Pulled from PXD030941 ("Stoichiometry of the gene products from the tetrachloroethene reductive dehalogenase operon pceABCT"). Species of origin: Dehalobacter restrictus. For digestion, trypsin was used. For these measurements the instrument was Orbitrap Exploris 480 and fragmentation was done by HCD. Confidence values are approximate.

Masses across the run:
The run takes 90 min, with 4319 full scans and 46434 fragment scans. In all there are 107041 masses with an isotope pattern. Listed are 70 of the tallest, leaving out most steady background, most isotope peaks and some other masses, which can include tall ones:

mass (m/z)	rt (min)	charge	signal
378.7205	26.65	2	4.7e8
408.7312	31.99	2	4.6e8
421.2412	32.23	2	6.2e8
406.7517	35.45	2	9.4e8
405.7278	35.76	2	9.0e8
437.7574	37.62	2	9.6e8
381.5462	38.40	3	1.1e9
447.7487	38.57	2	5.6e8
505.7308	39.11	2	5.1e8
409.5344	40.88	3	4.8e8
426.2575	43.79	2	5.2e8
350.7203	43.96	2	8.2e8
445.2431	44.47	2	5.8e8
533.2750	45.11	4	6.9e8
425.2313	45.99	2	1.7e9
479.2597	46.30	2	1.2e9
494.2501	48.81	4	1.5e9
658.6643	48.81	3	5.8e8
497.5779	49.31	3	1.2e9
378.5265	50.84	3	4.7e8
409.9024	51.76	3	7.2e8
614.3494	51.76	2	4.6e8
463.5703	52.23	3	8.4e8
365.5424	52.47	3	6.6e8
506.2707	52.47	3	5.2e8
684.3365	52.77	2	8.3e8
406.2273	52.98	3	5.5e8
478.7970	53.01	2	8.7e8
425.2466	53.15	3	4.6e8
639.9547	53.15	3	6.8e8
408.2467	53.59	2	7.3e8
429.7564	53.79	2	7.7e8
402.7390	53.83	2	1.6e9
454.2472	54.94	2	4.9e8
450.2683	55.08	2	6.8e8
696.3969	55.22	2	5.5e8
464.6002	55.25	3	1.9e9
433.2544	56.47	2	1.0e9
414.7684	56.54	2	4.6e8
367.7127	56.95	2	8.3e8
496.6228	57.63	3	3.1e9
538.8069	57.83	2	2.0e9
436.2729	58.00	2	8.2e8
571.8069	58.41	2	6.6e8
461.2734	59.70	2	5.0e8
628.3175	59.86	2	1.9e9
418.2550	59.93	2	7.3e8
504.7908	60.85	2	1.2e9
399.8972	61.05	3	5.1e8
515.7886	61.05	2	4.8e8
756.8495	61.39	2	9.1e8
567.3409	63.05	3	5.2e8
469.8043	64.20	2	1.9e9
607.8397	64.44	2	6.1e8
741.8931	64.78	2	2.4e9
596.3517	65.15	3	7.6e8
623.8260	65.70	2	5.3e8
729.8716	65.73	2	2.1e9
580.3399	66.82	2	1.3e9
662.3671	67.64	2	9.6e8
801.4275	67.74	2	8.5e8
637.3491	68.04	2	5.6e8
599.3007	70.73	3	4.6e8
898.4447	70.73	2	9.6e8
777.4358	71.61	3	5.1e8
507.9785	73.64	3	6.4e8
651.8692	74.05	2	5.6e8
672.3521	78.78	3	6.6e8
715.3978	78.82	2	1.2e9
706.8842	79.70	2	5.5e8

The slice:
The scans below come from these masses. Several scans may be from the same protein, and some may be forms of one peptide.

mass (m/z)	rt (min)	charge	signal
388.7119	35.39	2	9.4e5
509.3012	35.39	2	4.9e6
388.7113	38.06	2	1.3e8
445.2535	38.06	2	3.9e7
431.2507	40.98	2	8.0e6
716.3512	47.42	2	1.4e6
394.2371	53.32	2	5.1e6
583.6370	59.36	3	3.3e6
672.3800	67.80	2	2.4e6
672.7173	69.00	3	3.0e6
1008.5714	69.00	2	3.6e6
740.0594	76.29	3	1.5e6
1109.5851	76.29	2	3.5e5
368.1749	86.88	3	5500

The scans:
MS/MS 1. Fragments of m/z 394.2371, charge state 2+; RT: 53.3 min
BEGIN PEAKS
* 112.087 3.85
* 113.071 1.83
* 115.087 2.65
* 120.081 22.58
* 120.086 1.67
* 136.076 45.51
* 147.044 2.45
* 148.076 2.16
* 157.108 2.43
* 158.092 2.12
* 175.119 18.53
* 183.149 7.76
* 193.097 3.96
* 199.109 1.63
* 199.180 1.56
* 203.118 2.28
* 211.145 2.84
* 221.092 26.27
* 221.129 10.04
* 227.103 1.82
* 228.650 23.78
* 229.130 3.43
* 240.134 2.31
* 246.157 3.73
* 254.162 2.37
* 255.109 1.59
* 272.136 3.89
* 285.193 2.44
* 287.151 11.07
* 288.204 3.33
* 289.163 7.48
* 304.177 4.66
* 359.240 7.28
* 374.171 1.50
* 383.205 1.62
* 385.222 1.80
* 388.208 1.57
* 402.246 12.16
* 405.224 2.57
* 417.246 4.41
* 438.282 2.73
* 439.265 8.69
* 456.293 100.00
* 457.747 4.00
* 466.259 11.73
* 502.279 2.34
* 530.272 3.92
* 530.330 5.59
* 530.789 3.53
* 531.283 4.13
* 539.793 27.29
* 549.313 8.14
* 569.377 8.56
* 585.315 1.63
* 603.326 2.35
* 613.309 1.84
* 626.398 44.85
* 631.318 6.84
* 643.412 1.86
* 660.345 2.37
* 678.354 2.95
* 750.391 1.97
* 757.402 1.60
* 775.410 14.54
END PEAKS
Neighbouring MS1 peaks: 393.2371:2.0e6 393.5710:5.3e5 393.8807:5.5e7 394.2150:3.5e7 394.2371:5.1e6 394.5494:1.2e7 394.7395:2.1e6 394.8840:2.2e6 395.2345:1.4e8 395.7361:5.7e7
Shortlist:
  GSLIEIR - 90%
Source protein: FCD domain-containing protein (GQ588_09610, A0A857DHN9)
Explained peaks:
175.119	y1
288.204	y2
417.246	y3
530.330	y4
643.412	y5
157.108	y1-18
158.092	y1-17
240.134	b3-18
112.087	imm R-17
Likely co-fragmented peptide: TFRPEFLNR (3+, m/z 393.88): y2 289.163, y3 402.246, b3 405.224, b4 502.279, y4 549.313, b5 631.318, y5 678.354, y6 775.410

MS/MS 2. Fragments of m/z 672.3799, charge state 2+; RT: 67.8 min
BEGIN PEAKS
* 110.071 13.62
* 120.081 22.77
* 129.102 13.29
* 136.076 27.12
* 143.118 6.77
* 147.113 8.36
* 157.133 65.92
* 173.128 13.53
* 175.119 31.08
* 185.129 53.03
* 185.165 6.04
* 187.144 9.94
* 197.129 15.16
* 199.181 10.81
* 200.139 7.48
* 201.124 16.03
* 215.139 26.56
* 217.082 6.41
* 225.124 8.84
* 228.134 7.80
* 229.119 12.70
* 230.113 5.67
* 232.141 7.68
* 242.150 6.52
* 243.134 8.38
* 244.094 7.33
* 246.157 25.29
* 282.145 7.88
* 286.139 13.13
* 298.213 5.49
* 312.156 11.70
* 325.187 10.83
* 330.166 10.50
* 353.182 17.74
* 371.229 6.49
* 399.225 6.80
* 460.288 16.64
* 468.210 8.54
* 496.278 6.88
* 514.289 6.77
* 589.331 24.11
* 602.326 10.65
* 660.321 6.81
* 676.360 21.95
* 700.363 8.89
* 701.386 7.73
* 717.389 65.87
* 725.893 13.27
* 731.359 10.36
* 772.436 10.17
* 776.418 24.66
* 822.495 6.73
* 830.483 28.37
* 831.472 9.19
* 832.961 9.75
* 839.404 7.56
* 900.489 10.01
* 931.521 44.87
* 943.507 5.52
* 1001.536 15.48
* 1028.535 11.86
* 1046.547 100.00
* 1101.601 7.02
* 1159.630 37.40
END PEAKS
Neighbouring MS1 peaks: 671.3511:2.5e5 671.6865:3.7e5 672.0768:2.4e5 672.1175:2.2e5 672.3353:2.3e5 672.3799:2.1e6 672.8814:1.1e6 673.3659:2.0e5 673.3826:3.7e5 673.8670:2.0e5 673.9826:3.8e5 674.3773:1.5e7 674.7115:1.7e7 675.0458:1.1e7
Shortlist:
  LALESIQQSLNK - 65%
  LLAESIQQSLNK - 10%
The order of two neighbouring residues is in doubt.
Explained peaks, assuming the first:
147.113	y1
589.331	y5
717.389	y6
1046.547	y9
1159.630	y10
185.129	b2
298.213	b3
514.289	b5
129.102	y1-18
700.363	y6-17
1028.535	y9-18
496.278	b5-18
157.133	a2
173.128	int. SI-28
200.139	int. LN-28
201.124	int. SI
215.139	int. LE-28
217.082	int. ES
225.124	int. LE-18
228.134	int. LN
242.150	int. IQ
243.134	int. LE
312.156	int. LES-18
330.166	int. LES

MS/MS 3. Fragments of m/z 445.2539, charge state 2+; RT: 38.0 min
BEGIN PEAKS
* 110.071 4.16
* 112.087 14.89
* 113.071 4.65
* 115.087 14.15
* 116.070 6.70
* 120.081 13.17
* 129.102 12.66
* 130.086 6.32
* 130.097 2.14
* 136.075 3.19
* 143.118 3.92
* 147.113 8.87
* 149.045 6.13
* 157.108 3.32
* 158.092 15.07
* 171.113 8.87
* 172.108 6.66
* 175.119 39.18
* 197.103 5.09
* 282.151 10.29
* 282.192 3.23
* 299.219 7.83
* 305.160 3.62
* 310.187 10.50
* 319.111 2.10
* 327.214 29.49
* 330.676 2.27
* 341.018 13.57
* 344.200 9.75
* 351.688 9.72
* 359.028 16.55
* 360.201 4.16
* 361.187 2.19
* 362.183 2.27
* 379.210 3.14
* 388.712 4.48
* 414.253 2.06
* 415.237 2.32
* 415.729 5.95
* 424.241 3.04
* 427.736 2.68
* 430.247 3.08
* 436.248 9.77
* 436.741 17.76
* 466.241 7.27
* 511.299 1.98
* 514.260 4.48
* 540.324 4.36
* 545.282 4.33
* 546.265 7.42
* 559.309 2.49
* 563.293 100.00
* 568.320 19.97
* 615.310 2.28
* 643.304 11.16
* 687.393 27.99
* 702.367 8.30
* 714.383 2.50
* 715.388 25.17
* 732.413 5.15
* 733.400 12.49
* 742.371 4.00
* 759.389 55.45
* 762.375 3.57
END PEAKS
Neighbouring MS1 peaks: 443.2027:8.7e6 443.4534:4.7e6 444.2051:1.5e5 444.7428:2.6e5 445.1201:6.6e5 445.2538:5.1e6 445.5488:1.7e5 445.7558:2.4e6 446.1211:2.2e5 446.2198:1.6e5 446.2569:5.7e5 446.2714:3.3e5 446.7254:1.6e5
Shortlist:
  LGRPSGFR - 99%
Source protein: Formate--tetrahydrofolate ligase (fhs, A0A857DEV4)
Explained peaks:
175.119	y1
379.210	y3
466.241	y4
563.293	y5
282.151	y5^2
360.201	y6^2
388.712	y7^2
171.113	b2
327.214	b3
511.299	b5
568.320	b6
715.388	b7
157.108	y1-18
158.092	y1-17
305.160	y2-17
362.183	y3-17
545.282	y5-18
546.265	y5-17
702.367	y6-17
351.688	y6-17^2
759.389	y7-17
310.187	b3-17
143.118	a2
299.219	a3
540.324	a6
687.393	a7
436.248	parent-18^2
436.741	parent-17^2
112.087	imm R-17
120.081	imm F

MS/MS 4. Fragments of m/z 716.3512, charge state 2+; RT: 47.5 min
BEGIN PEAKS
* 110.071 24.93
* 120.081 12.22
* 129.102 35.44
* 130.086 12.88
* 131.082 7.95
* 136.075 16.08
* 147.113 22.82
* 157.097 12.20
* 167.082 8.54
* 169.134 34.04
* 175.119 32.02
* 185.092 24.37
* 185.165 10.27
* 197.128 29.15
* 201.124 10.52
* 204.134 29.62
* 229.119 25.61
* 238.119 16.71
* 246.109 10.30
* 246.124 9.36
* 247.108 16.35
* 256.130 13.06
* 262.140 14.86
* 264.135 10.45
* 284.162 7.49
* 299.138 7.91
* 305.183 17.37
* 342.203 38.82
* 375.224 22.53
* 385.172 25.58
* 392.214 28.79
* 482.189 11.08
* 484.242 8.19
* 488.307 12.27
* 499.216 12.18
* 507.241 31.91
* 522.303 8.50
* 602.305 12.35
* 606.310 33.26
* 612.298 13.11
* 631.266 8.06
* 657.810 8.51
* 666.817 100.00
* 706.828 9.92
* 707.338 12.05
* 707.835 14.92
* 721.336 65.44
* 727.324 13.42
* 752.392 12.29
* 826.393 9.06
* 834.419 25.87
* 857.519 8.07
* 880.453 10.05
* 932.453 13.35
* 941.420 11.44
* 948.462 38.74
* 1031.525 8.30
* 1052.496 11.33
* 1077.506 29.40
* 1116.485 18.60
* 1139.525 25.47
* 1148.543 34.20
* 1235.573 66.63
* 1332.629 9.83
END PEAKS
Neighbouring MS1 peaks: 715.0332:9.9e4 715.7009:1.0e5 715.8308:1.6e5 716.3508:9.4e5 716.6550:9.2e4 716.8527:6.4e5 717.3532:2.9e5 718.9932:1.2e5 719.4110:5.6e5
Shortlist:
  VPSAENIDVDSTGK - 99%
Source protein: Formate--tetrahydrofolate ligase (fhs, A0A857DEV4)
Explained peaks:
147.113	y1
204.134	y2
305.183	y3
392.214	y4
507.241	y5
606.310	y6
721.336	y7
834.419	y8
948.462	y9
1077.506	y10
1148.543	y11
1235.573	y12
1332.629	y13
666.817	y13^2
197.128	b2
284.162	b3
484.242	b5
826.393	b8
129.102	y1-18
130.086	y1-17
657.810	y13-18^2
169.134	a2
707.835	parent-17^2
157.097	int. PS-28
167.082	int. PS-18
185.092	int. PS
201.124	int. ID-28
229.119	int. ID
238.119	int. PSA-18
246.109	int. STG
256.130	int. PSA
385.172	int. PSAE
499.216	int. PSAEN
612.298	int. PSAENI
Likely co-fragmented peptide: QYSGDQTETFVR (2+, m/z 715.83): y1 175.119, y4 522.303, y6 752.392, y7 880.453, y9 1052.496, y10 1139.525

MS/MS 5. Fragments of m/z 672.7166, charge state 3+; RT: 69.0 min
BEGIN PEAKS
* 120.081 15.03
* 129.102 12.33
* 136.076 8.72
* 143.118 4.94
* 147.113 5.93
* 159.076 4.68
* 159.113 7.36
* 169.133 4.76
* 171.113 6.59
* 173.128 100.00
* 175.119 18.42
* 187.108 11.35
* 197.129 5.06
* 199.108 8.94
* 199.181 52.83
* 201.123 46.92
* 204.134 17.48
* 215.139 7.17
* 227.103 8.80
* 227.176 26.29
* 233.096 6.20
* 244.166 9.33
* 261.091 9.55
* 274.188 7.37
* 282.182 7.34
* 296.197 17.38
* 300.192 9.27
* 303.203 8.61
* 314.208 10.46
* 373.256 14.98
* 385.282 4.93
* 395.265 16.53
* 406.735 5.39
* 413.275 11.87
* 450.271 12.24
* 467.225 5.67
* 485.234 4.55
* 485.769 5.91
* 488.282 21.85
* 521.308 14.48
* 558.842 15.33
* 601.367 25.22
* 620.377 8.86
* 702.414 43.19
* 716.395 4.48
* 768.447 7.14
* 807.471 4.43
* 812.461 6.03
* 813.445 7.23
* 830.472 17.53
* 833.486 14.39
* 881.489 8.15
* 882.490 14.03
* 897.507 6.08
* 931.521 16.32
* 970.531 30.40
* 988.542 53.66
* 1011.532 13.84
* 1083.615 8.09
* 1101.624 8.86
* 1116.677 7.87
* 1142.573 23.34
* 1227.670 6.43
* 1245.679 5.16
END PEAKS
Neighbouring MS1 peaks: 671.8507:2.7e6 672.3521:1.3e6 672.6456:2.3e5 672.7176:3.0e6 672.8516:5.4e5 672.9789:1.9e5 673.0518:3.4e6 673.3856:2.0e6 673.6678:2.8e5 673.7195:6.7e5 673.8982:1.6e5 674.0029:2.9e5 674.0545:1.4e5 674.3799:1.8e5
Shortlist:
  IISVLGSTGSIGTQTLDVVR - 99%
Source protein: 1-deoxy-D-xylulose 5-phosphate reductoisomerase (dxr, A0A857DHU8)
Explained peaks:
175.119	y1
274.188	y2
373.256	y3
488.282	y4
601.367	y5
702.414	y6
830.472	y7
931.521	y8
988.542	y9
1101.624	y10
1245.679	y12
227.176	b2
314.208	b3
413.275	b4
812.461	y7-18
813.445	y7-17
406.735	y7-18^2
970.531	y9-18
485.769	y9-18^2
1083.615	y10-18
1227.670	y12-18
296.197	b3-18
395.265	b4-18
897.507	b10-18
199.181	a2
385.282	a4
143.118	int. LG-28
159.076	int. TG
159.113	int. SV-28
171.113	int. LG
173.128	int. IS-28
187.108	int. SV
197.129	int. TL-18
201.123	int. IS
215.139	int. TL
282.182	int. ISV-18
300.192	int. ISV

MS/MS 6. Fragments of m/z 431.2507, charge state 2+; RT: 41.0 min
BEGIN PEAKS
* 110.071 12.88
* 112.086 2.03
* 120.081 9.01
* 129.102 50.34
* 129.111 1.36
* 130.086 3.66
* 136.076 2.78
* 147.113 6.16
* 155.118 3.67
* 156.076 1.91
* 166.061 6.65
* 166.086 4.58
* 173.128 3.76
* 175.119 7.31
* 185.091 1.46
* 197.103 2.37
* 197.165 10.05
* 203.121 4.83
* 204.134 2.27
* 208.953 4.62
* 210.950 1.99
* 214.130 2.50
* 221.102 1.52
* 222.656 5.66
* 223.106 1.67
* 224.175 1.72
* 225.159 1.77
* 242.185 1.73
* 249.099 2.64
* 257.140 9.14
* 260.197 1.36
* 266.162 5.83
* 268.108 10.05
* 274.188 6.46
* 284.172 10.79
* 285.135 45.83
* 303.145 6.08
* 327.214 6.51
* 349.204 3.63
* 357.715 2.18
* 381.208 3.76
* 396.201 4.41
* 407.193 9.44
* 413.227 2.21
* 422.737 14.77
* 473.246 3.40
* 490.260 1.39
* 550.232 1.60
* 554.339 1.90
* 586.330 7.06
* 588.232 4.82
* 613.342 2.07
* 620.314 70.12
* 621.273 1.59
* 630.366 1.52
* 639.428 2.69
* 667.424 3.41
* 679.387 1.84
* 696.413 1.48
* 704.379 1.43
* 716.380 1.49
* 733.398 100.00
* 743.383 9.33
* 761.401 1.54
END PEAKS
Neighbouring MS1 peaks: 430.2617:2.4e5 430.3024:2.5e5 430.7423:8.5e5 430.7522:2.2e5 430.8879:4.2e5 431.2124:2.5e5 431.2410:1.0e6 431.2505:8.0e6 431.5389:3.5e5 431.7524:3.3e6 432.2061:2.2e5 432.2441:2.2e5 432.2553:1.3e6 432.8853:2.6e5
Shortlist:
  KLGRPSGF - 98%
Source protein: Formate--tetrahydrofolate ligase (fhs, A0A857DEV4)
Explained peaks:
166.086	y1
223.106	y2
407.193	y4
620.314	y6
733.398	y7
242.185	b2
696.413	b7
224.175	b2-18
225.159	b2-17
679.387	b7-17
422.737	parent-17^2
185.091	int. PS
214.130	int. GR
327.214	int. LGR
112.086	imm R-17
120.081	imm F

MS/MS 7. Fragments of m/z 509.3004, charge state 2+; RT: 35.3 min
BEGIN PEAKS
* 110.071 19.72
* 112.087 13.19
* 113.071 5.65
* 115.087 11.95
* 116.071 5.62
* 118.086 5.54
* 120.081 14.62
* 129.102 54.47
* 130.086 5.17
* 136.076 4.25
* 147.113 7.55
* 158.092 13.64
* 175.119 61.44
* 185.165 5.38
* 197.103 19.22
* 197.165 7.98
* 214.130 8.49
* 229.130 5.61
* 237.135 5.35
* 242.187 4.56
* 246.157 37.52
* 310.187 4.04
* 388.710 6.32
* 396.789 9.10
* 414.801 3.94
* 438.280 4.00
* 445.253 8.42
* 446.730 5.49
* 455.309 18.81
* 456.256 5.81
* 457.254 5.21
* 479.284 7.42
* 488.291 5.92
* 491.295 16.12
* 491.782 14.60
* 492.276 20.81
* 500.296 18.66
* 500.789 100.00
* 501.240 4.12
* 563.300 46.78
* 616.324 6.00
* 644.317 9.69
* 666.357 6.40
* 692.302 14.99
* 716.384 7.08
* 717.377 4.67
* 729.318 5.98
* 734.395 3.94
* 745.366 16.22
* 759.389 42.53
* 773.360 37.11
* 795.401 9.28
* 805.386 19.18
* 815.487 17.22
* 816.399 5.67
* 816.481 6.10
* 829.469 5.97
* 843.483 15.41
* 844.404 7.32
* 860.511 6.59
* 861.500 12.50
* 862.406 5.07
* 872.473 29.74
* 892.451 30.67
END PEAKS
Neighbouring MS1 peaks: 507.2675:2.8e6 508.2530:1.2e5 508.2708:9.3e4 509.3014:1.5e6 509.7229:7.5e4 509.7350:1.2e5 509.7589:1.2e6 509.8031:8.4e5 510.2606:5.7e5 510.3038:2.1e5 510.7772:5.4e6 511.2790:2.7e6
Compared with scan 3, the neutral mass is about 128.09 Da heavier. Shared peaks include scan 3's y1, y5 and y7^2. Shifted by that mass: scan 3's b3 to 455.309 (b4 here), b7 to 843.483 (b8 here).
Shortlist:
  KLGRPSGFR - 98%
Source protein: Formate--tetrahydrofolate ligase (fhs, A0A857DEV4)
Explained peaks:
175.119	y1
563.300	y5
388.710	y7^2
445.253	y8^2
242.187	b2
455.309	b4
843.483	b8
158.092	y1-17
759.389	y7-17
872.473	y8-17
438.280	b4-17
815.487	a8
500.296	parent-18^2
500.789	parent-17^2
112.087	imm R-17
120.081	imm F
Likely co-fragmented peptide: GRIEGMEAR (2+, m/z 509.76): b2 214.130, y2 246.157, b4 456.256, b6 644.317, y6 692.302, b7 773.360, y7 805.386, b8 844.404

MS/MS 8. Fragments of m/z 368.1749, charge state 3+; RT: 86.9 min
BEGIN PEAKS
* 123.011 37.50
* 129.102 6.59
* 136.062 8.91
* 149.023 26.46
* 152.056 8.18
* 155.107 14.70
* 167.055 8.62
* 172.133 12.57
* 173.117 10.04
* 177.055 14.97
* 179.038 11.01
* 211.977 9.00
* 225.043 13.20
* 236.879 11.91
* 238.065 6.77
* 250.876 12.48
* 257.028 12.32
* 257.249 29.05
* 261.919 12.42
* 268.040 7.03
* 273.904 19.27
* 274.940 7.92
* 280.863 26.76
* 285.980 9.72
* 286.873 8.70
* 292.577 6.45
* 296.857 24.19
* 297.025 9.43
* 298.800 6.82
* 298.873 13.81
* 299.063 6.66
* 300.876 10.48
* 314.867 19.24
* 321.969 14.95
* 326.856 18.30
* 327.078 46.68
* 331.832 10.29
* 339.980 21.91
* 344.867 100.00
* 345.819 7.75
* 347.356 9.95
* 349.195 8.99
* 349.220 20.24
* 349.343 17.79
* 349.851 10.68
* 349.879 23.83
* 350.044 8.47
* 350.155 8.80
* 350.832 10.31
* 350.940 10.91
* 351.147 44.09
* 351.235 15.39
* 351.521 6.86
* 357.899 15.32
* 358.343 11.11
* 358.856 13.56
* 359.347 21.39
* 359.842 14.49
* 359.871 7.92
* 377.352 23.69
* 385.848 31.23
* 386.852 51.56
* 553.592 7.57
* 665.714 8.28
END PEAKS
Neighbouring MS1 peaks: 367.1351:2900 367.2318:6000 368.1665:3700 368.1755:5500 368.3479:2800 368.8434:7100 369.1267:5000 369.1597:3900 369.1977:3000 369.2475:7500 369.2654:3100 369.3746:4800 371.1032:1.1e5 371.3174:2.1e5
Shortlist: unknown

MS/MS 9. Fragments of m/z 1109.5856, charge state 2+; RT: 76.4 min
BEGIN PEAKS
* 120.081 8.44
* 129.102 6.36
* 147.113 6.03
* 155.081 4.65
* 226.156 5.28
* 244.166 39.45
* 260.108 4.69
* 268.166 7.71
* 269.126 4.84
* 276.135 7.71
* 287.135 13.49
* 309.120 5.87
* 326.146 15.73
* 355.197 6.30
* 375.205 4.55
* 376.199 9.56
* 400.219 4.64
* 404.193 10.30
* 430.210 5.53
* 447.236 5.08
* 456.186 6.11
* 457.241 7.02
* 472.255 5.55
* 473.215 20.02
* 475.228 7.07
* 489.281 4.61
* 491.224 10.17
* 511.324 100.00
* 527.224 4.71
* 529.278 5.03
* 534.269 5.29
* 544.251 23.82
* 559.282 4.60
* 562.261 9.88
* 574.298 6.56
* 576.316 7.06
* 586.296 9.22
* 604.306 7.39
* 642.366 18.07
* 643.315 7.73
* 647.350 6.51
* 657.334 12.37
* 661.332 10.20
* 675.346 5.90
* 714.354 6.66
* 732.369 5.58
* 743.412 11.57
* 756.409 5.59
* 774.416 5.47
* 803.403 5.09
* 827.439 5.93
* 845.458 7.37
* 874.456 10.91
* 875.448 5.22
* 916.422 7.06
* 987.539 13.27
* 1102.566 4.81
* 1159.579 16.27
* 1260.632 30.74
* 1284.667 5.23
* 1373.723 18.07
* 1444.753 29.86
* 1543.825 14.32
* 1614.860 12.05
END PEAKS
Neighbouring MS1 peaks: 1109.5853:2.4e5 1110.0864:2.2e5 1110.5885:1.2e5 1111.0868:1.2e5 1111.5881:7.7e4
Shortlist:
  ISAGAGFAVALTGDIMTMPGLPK - 99%
Source protein: Formate--tetrahydrofolate ligase (fhs, A0A857DEV4)
Explained peaks:
147.113	y1
244.166	y2
511.324	y5
642.366	y6
743.412	y7
874.456	y8
987.539	y9
1102.566	y10
1159.579	y11
1260.632	y12
1373.723	y13
1444.753	y14
1543.825	y15
1614.860	y16
400.219	b5
457.241	b6
604.306	b7
675.346	b8
774.416	b9
845.458	b10
129.102	y1-18
226.156	y2-18
586.296	b7-18
657.334	b8-18
756.409	b9-18
827.439	b10-18
576.316	a7
647.350	a8
155.081	int. PG
268.166	int. PGL
276.135	int. AGF
287.135	int. SAGA
375.205	int. GFAV
120.081	imm F

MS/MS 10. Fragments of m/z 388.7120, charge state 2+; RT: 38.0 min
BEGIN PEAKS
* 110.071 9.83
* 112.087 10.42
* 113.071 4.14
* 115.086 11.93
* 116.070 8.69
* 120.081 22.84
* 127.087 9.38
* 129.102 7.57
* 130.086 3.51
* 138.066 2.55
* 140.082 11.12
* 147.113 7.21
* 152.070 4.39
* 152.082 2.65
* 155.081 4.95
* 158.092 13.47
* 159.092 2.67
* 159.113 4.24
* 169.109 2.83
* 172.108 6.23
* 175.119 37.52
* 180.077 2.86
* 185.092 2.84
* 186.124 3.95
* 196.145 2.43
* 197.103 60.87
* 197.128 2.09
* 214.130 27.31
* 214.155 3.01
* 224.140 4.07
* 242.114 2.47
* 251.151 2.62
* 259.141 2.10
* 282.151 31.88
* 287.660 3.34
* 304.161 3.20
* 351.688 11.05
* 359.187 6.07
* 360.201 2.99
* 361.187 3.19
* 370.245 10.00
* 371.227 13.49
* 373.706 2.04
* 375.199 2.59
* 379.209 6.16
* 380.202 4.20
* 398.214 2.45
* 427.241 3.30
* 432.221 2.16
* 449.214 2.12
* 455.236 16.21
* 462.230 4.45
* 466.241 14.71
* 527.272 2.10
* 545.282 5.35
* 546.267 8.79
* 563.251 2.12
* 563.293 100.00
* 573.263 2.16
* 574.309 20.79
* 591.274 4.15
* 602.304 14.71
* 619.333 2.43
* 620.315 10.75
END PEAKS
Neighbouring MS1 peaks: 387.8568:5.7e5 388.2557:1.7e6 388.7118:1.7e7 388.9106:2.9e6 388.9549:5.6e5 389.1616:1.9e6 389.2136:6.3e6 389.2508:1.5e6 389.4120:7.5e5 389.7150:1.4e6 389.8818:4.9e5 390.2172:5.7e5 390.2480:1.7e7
Relative to scan 3, the neutral mass is about 113.08 Da lighter. The two peak together, so the shorter may have broken off the longer in the ion source. Shared peaks include that scan's y1, y3, y4, y5, y5^2 and y6^2. Shifted by that mass: scan 3's b3 to 214.130 (b2 here), b5 to 398.214 (b4 here), b6 to 455.236 (b5 here), b7 to 602.304 (b6 here).
Shortlist:
  GRPSGFR - 99%
Source protein: Formate--tetrahydrofolate ligase (fhs, A0A857DEV4)
Explained peaks:
175.119	y1
379.209	y3
466.241	y4
563.293	y5
282.151	y5^2
360.201	y6^2
214.130	b2
398.214	b4
455.236	b5
602.304	b6
158.092	y1-17
449.214	y4-17
545.282	y5-18
546.267	y5-17
351.688	y6-17^2
197.103	b2-17
427.241	a5
574.309	a6
380.202	parent-17^2
185.092	int. PS
242.114	int. PSG
112.087	imm R-17
120.081	imm F

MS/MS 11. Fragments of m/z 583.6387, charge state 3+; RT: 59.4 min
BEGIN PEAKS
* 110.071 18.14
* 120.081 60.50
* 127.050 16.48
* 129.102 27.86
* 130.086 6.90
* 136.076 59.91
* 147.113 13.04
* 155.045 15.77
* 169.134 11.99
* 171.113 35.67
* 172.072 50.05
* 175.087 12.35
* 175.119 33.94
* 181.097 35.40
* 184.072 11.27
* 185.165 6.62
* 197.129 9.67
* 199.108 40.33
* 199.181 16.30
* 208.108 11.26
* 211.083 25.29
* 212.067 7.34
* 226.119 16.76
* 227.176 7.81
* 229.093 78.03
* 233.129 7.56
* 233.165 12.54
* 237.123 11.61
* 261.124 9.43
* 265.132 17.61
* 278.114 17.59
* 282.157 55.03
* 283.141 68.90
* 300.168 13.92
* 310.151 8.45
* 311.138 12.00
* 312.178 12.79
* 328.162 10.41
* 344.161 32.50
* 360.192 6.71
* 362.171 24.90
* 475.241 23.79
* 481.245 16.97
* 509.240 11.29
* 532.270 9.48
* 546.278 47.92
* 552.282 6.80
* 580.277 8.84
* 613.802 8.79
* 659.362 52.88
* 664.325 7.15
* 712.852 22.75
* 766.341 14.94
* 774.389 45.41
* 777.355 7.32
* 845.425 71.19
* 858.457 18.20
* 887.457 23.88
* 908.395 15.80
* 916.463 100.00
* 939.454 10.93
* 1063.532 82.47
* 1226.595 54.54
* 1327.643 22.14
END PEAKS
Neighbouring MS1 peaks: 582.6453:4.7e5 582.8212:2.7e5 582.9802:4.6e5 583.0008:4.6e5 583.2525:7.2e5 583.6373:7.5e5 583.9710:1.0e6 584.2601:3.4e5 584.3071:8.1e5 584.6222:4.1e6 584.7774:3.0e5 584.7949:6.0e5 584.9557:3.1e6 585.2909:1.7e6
Shortlist: none found

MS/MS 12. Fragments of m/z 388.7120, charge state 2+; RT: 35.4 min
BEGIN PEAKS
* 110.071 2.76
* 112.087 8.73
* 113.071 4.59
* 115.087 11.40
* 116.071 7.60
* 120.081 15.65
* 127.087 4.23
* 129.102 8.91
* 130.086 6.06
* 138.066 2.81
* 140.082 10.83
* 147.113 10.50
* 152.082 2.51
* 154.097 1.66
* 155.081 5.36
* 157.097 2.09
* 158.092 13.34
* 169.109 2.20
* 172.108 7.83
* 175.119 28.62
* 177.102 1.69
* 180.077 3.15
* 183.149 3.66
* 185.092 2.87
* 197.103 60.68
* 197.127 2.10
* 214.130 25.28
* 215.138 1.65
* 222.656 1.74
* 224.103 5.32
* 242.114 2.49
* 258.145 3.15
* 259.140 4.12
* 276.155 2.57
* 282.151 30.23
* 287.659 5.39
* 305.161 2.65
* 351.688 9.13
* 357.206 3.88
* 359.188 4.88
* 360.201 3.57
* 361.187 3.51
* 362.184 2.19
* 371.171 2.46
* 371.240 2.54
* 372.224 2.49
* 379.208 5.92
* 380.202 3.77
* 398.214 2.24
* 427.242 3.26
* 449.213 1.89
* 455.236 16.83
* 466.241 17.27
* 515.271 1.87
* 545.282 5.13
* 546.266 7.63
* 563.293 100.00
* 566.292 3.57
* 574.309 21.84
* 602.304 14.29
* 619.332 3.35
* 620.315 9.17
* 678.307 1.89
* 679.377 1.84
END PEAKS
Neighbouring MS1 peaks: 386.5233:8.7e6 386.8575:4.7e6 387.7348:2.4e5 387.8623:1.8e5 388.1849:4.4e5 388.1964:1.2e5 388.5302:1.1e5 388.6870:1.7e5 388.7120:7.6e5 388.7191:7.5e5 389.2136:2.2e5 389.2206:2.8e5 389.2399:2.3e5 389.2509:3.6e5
The same precursor as scan 10, but 3 min earlier. The peaks in common include scan 10's b5, b6, y1, y3, y4, y5, y5^2 and y6^2.
Shortlist:
  GRPSGFR - 99%
Source protein: Formate--tetrahydrofolate ligase (fhs, A0A857DEV4)
Explained peaks:
175.119	y1
379.208	y3
466.241	y4
563.293	y5
282.151	y5^2
360.201	y6^2
214.130	b2
398.214	b4
455.236	b5
602.304	b6
158.092	y1-17
305.161	y2-17
362.184	y3-17
449.213	y4-17
545.282	y5-18
546.266	y5-17
351.688	y6-17^2
197.103	b2-17
427.242	a5
574.309	a6
380.202	parent-17^2
157.097	int. PS-28
185.092	int. PS
224.103	int. PSG-18
242.114	int. PSG
112.087	imm R-17
120.081	imm F

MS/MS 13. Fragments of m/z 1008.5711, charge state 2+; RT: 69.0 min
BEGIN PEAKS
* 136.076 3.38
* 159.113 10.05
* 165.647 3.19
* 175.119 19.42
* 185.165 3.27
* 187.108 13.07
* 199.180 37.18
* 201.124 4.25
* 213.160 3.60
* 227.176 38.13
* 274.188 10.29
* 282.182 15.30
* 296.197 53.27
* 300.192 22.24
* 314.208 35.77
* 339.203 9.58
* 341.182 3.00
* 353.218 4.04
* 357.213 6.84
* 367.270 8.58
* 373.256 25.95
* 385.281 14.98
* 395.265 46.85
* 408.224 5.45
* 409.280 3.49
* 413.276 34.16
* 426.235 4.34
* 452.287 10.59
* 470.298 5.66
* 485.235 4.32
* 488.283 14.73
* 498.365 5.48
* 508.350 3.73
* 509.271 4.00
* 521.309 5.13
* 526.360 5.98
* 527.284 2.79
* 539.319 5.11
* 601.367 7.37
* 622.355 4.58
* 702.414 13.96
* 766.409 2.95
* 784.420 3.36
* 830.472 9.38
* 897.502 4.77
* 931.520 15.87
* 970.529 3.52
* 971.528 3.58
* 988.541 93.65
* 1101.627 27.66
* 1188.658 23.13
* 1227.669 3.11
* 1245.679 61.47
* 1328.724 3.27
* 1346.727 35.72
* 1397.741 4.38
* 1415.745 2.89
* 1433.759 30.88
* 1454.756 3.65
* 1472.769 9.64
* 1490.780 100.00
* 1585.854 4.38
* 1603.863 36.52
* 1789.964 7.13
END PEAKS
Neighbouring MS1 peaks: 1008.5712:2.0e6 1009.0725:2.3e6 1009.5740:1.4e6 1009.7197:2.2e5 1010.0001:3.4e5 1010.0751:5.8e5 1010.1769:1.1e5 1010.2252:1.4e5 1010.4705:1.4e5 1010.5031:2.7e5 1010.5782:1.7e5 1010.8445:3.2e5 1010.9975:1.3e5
Same neutral mass as scan 5, in a different charge state and at about the same time. Recurring here: that scan's y4, y5, y6, y7, y8, y9, y10 and y12.
Shortlist:
  IISVLGSTGSIGTQTLDVVR - 99%
Source protein: 1-deoxy-D-xylulose 5-phosphate reductoisomerase (dxr, A0A857DHU8)
Explained peaks:
175.119	y1
274.188	y2
373.256	y3
488.283	y4
601.367	y5
702.414	y6
830.472	y7
931.520	y8
988.541	y9
1101.627	y10
1188.658	y11
1245.679	y12
1346.727	y13
1433.759	y14
1490.780	y15
1603.863	y16
1789.964	y18
227.176	b2
314.208	b3
413.276	b4
526.360	b5
970.529	y9-18
1227.669	y12-18
1328.724	y13-18
1415.745	y14-18
1472.769	y15-18
1585.854	y16-18
296.197	b3-18
395.265	b4-18
508.350	b5-18
897.502	b10-18
199.180	a2
385.281	a4
498.365	a5
159.113	int. SV-28
185.165	int. VL-28
187.108	int. SV
201.124	int. IS
213.160	int. VL
282.182	int. ISV-18
300.192	int. ISV
357.213	int. SVLG
971.528	y9-18 iso1

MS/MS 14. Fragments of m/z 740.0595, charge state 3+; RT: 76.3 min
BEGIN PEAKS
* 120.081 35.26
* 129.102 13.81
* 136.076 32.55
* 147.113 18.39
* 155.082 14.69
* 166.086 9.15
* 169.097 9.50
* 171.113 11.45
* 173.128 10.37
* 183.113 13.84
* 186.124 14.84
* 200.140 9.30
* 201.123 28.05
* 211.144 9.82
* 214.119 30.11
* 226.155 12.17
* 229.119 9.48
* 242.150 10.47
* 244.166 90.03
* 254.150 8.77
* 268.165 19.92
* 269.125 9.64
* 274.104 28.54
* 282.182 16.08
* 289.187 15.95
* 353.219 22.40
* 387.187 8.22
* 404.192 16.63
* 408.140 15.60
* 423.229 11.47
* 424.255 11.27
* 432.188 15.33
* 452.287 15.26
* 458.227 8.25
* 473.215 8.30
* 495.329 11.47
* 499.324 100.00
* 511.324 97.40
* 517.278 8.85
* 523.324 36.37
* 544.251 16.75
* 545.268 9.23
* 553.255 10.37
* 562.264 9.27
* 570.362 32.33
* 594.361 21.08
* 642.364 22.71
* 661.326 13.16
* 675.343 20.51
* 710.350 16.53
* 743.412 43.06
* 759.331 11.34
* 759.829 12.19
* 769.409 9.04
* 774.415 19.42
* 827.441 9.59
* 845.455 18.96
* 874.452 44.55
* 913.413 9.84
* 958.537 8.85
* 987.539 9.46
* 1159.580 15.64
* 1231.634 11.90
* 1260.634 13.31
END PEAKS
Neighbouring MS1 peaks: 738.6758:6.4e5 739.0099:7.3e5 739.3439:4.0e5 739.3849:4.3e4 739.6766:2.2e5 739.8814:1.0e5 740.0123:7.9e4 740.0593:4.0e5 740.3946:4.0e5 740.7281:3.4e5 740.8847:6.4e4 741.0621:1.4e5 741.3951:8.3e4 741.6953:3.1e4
Same neutral mass as scan 9, at another charge and at about the same time. Recurring here: that scan's y2, y5, y6, y7, y8, y9, y11 and y12.
Shortlist:
  ISAGAGFAVALTGDIMTMPGLPK - 99%
Source protein: Formate--tetrahydrofolate ligase (fhs, A0A857DEV4)
Explained peaks:
147.113	y1
244.166	y2
511.324	y5
642.364	y6
743.412	y7
874.452	y8
987.539	y9
1159.580	y11
1260.634	y12
201.123	b2
675.343	b8
774.415	b9
845.455	b10
958.537	b11
1231.634	b14
129.102	y1-18
226.155	y2-18
183.113	b2-18
254.150	b3-18
827.441	b10-18
173.128	a2
155.082	int. PG
171.113	int. AV
211.144	int. LP
229.119	int. DI
242.150	int. AVA
268.165	int. PGL
274.104	int. TGD
387.187	int. LTGD
120.081	imm F

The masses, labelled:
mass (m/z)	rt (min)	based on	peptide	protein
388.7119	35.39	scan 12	GRPSGFR	fhs
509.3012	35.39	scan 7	KLGRPSGFR	fhs
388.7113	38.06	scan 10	GRPSGFR	fhs
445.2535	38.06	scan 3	LGRPSGFR	fhs
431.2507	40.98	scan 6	KLGRPSGF	fhs
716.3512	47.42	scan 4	VPSAENIDVDSTGK	fhs
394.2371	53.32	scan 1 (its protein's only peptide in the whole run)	GSLIEIR	FCD domain-containing protein (A0A857DHN9) (rests on one peptide)
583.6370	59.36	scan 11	no label	-
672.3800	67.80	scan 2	LALESIQQSLNK (uncertain)	-
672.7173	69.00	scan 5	IISVLGSTGSIGTQTLDVVR	dxr
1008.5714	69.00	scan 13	IISVLGSTGSIGTQTLDVVR	dxr
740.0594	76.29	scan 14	ISAGAGFAVALTGDIMTMPGLPK	fhs
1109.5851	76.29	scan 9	ISAGAGFAVALTGDIMTMPGLPK	fhs
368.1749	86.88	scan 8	no label	-

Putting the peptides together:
- Scans 3, 4, 6, 7, 9, 10, 12 and 14: 6 peptides of Formate--tetrahydrofolate ligase (fhs, A0A857DEV4). These scans cover residues 501-509 and 517-553 of its 558 residues.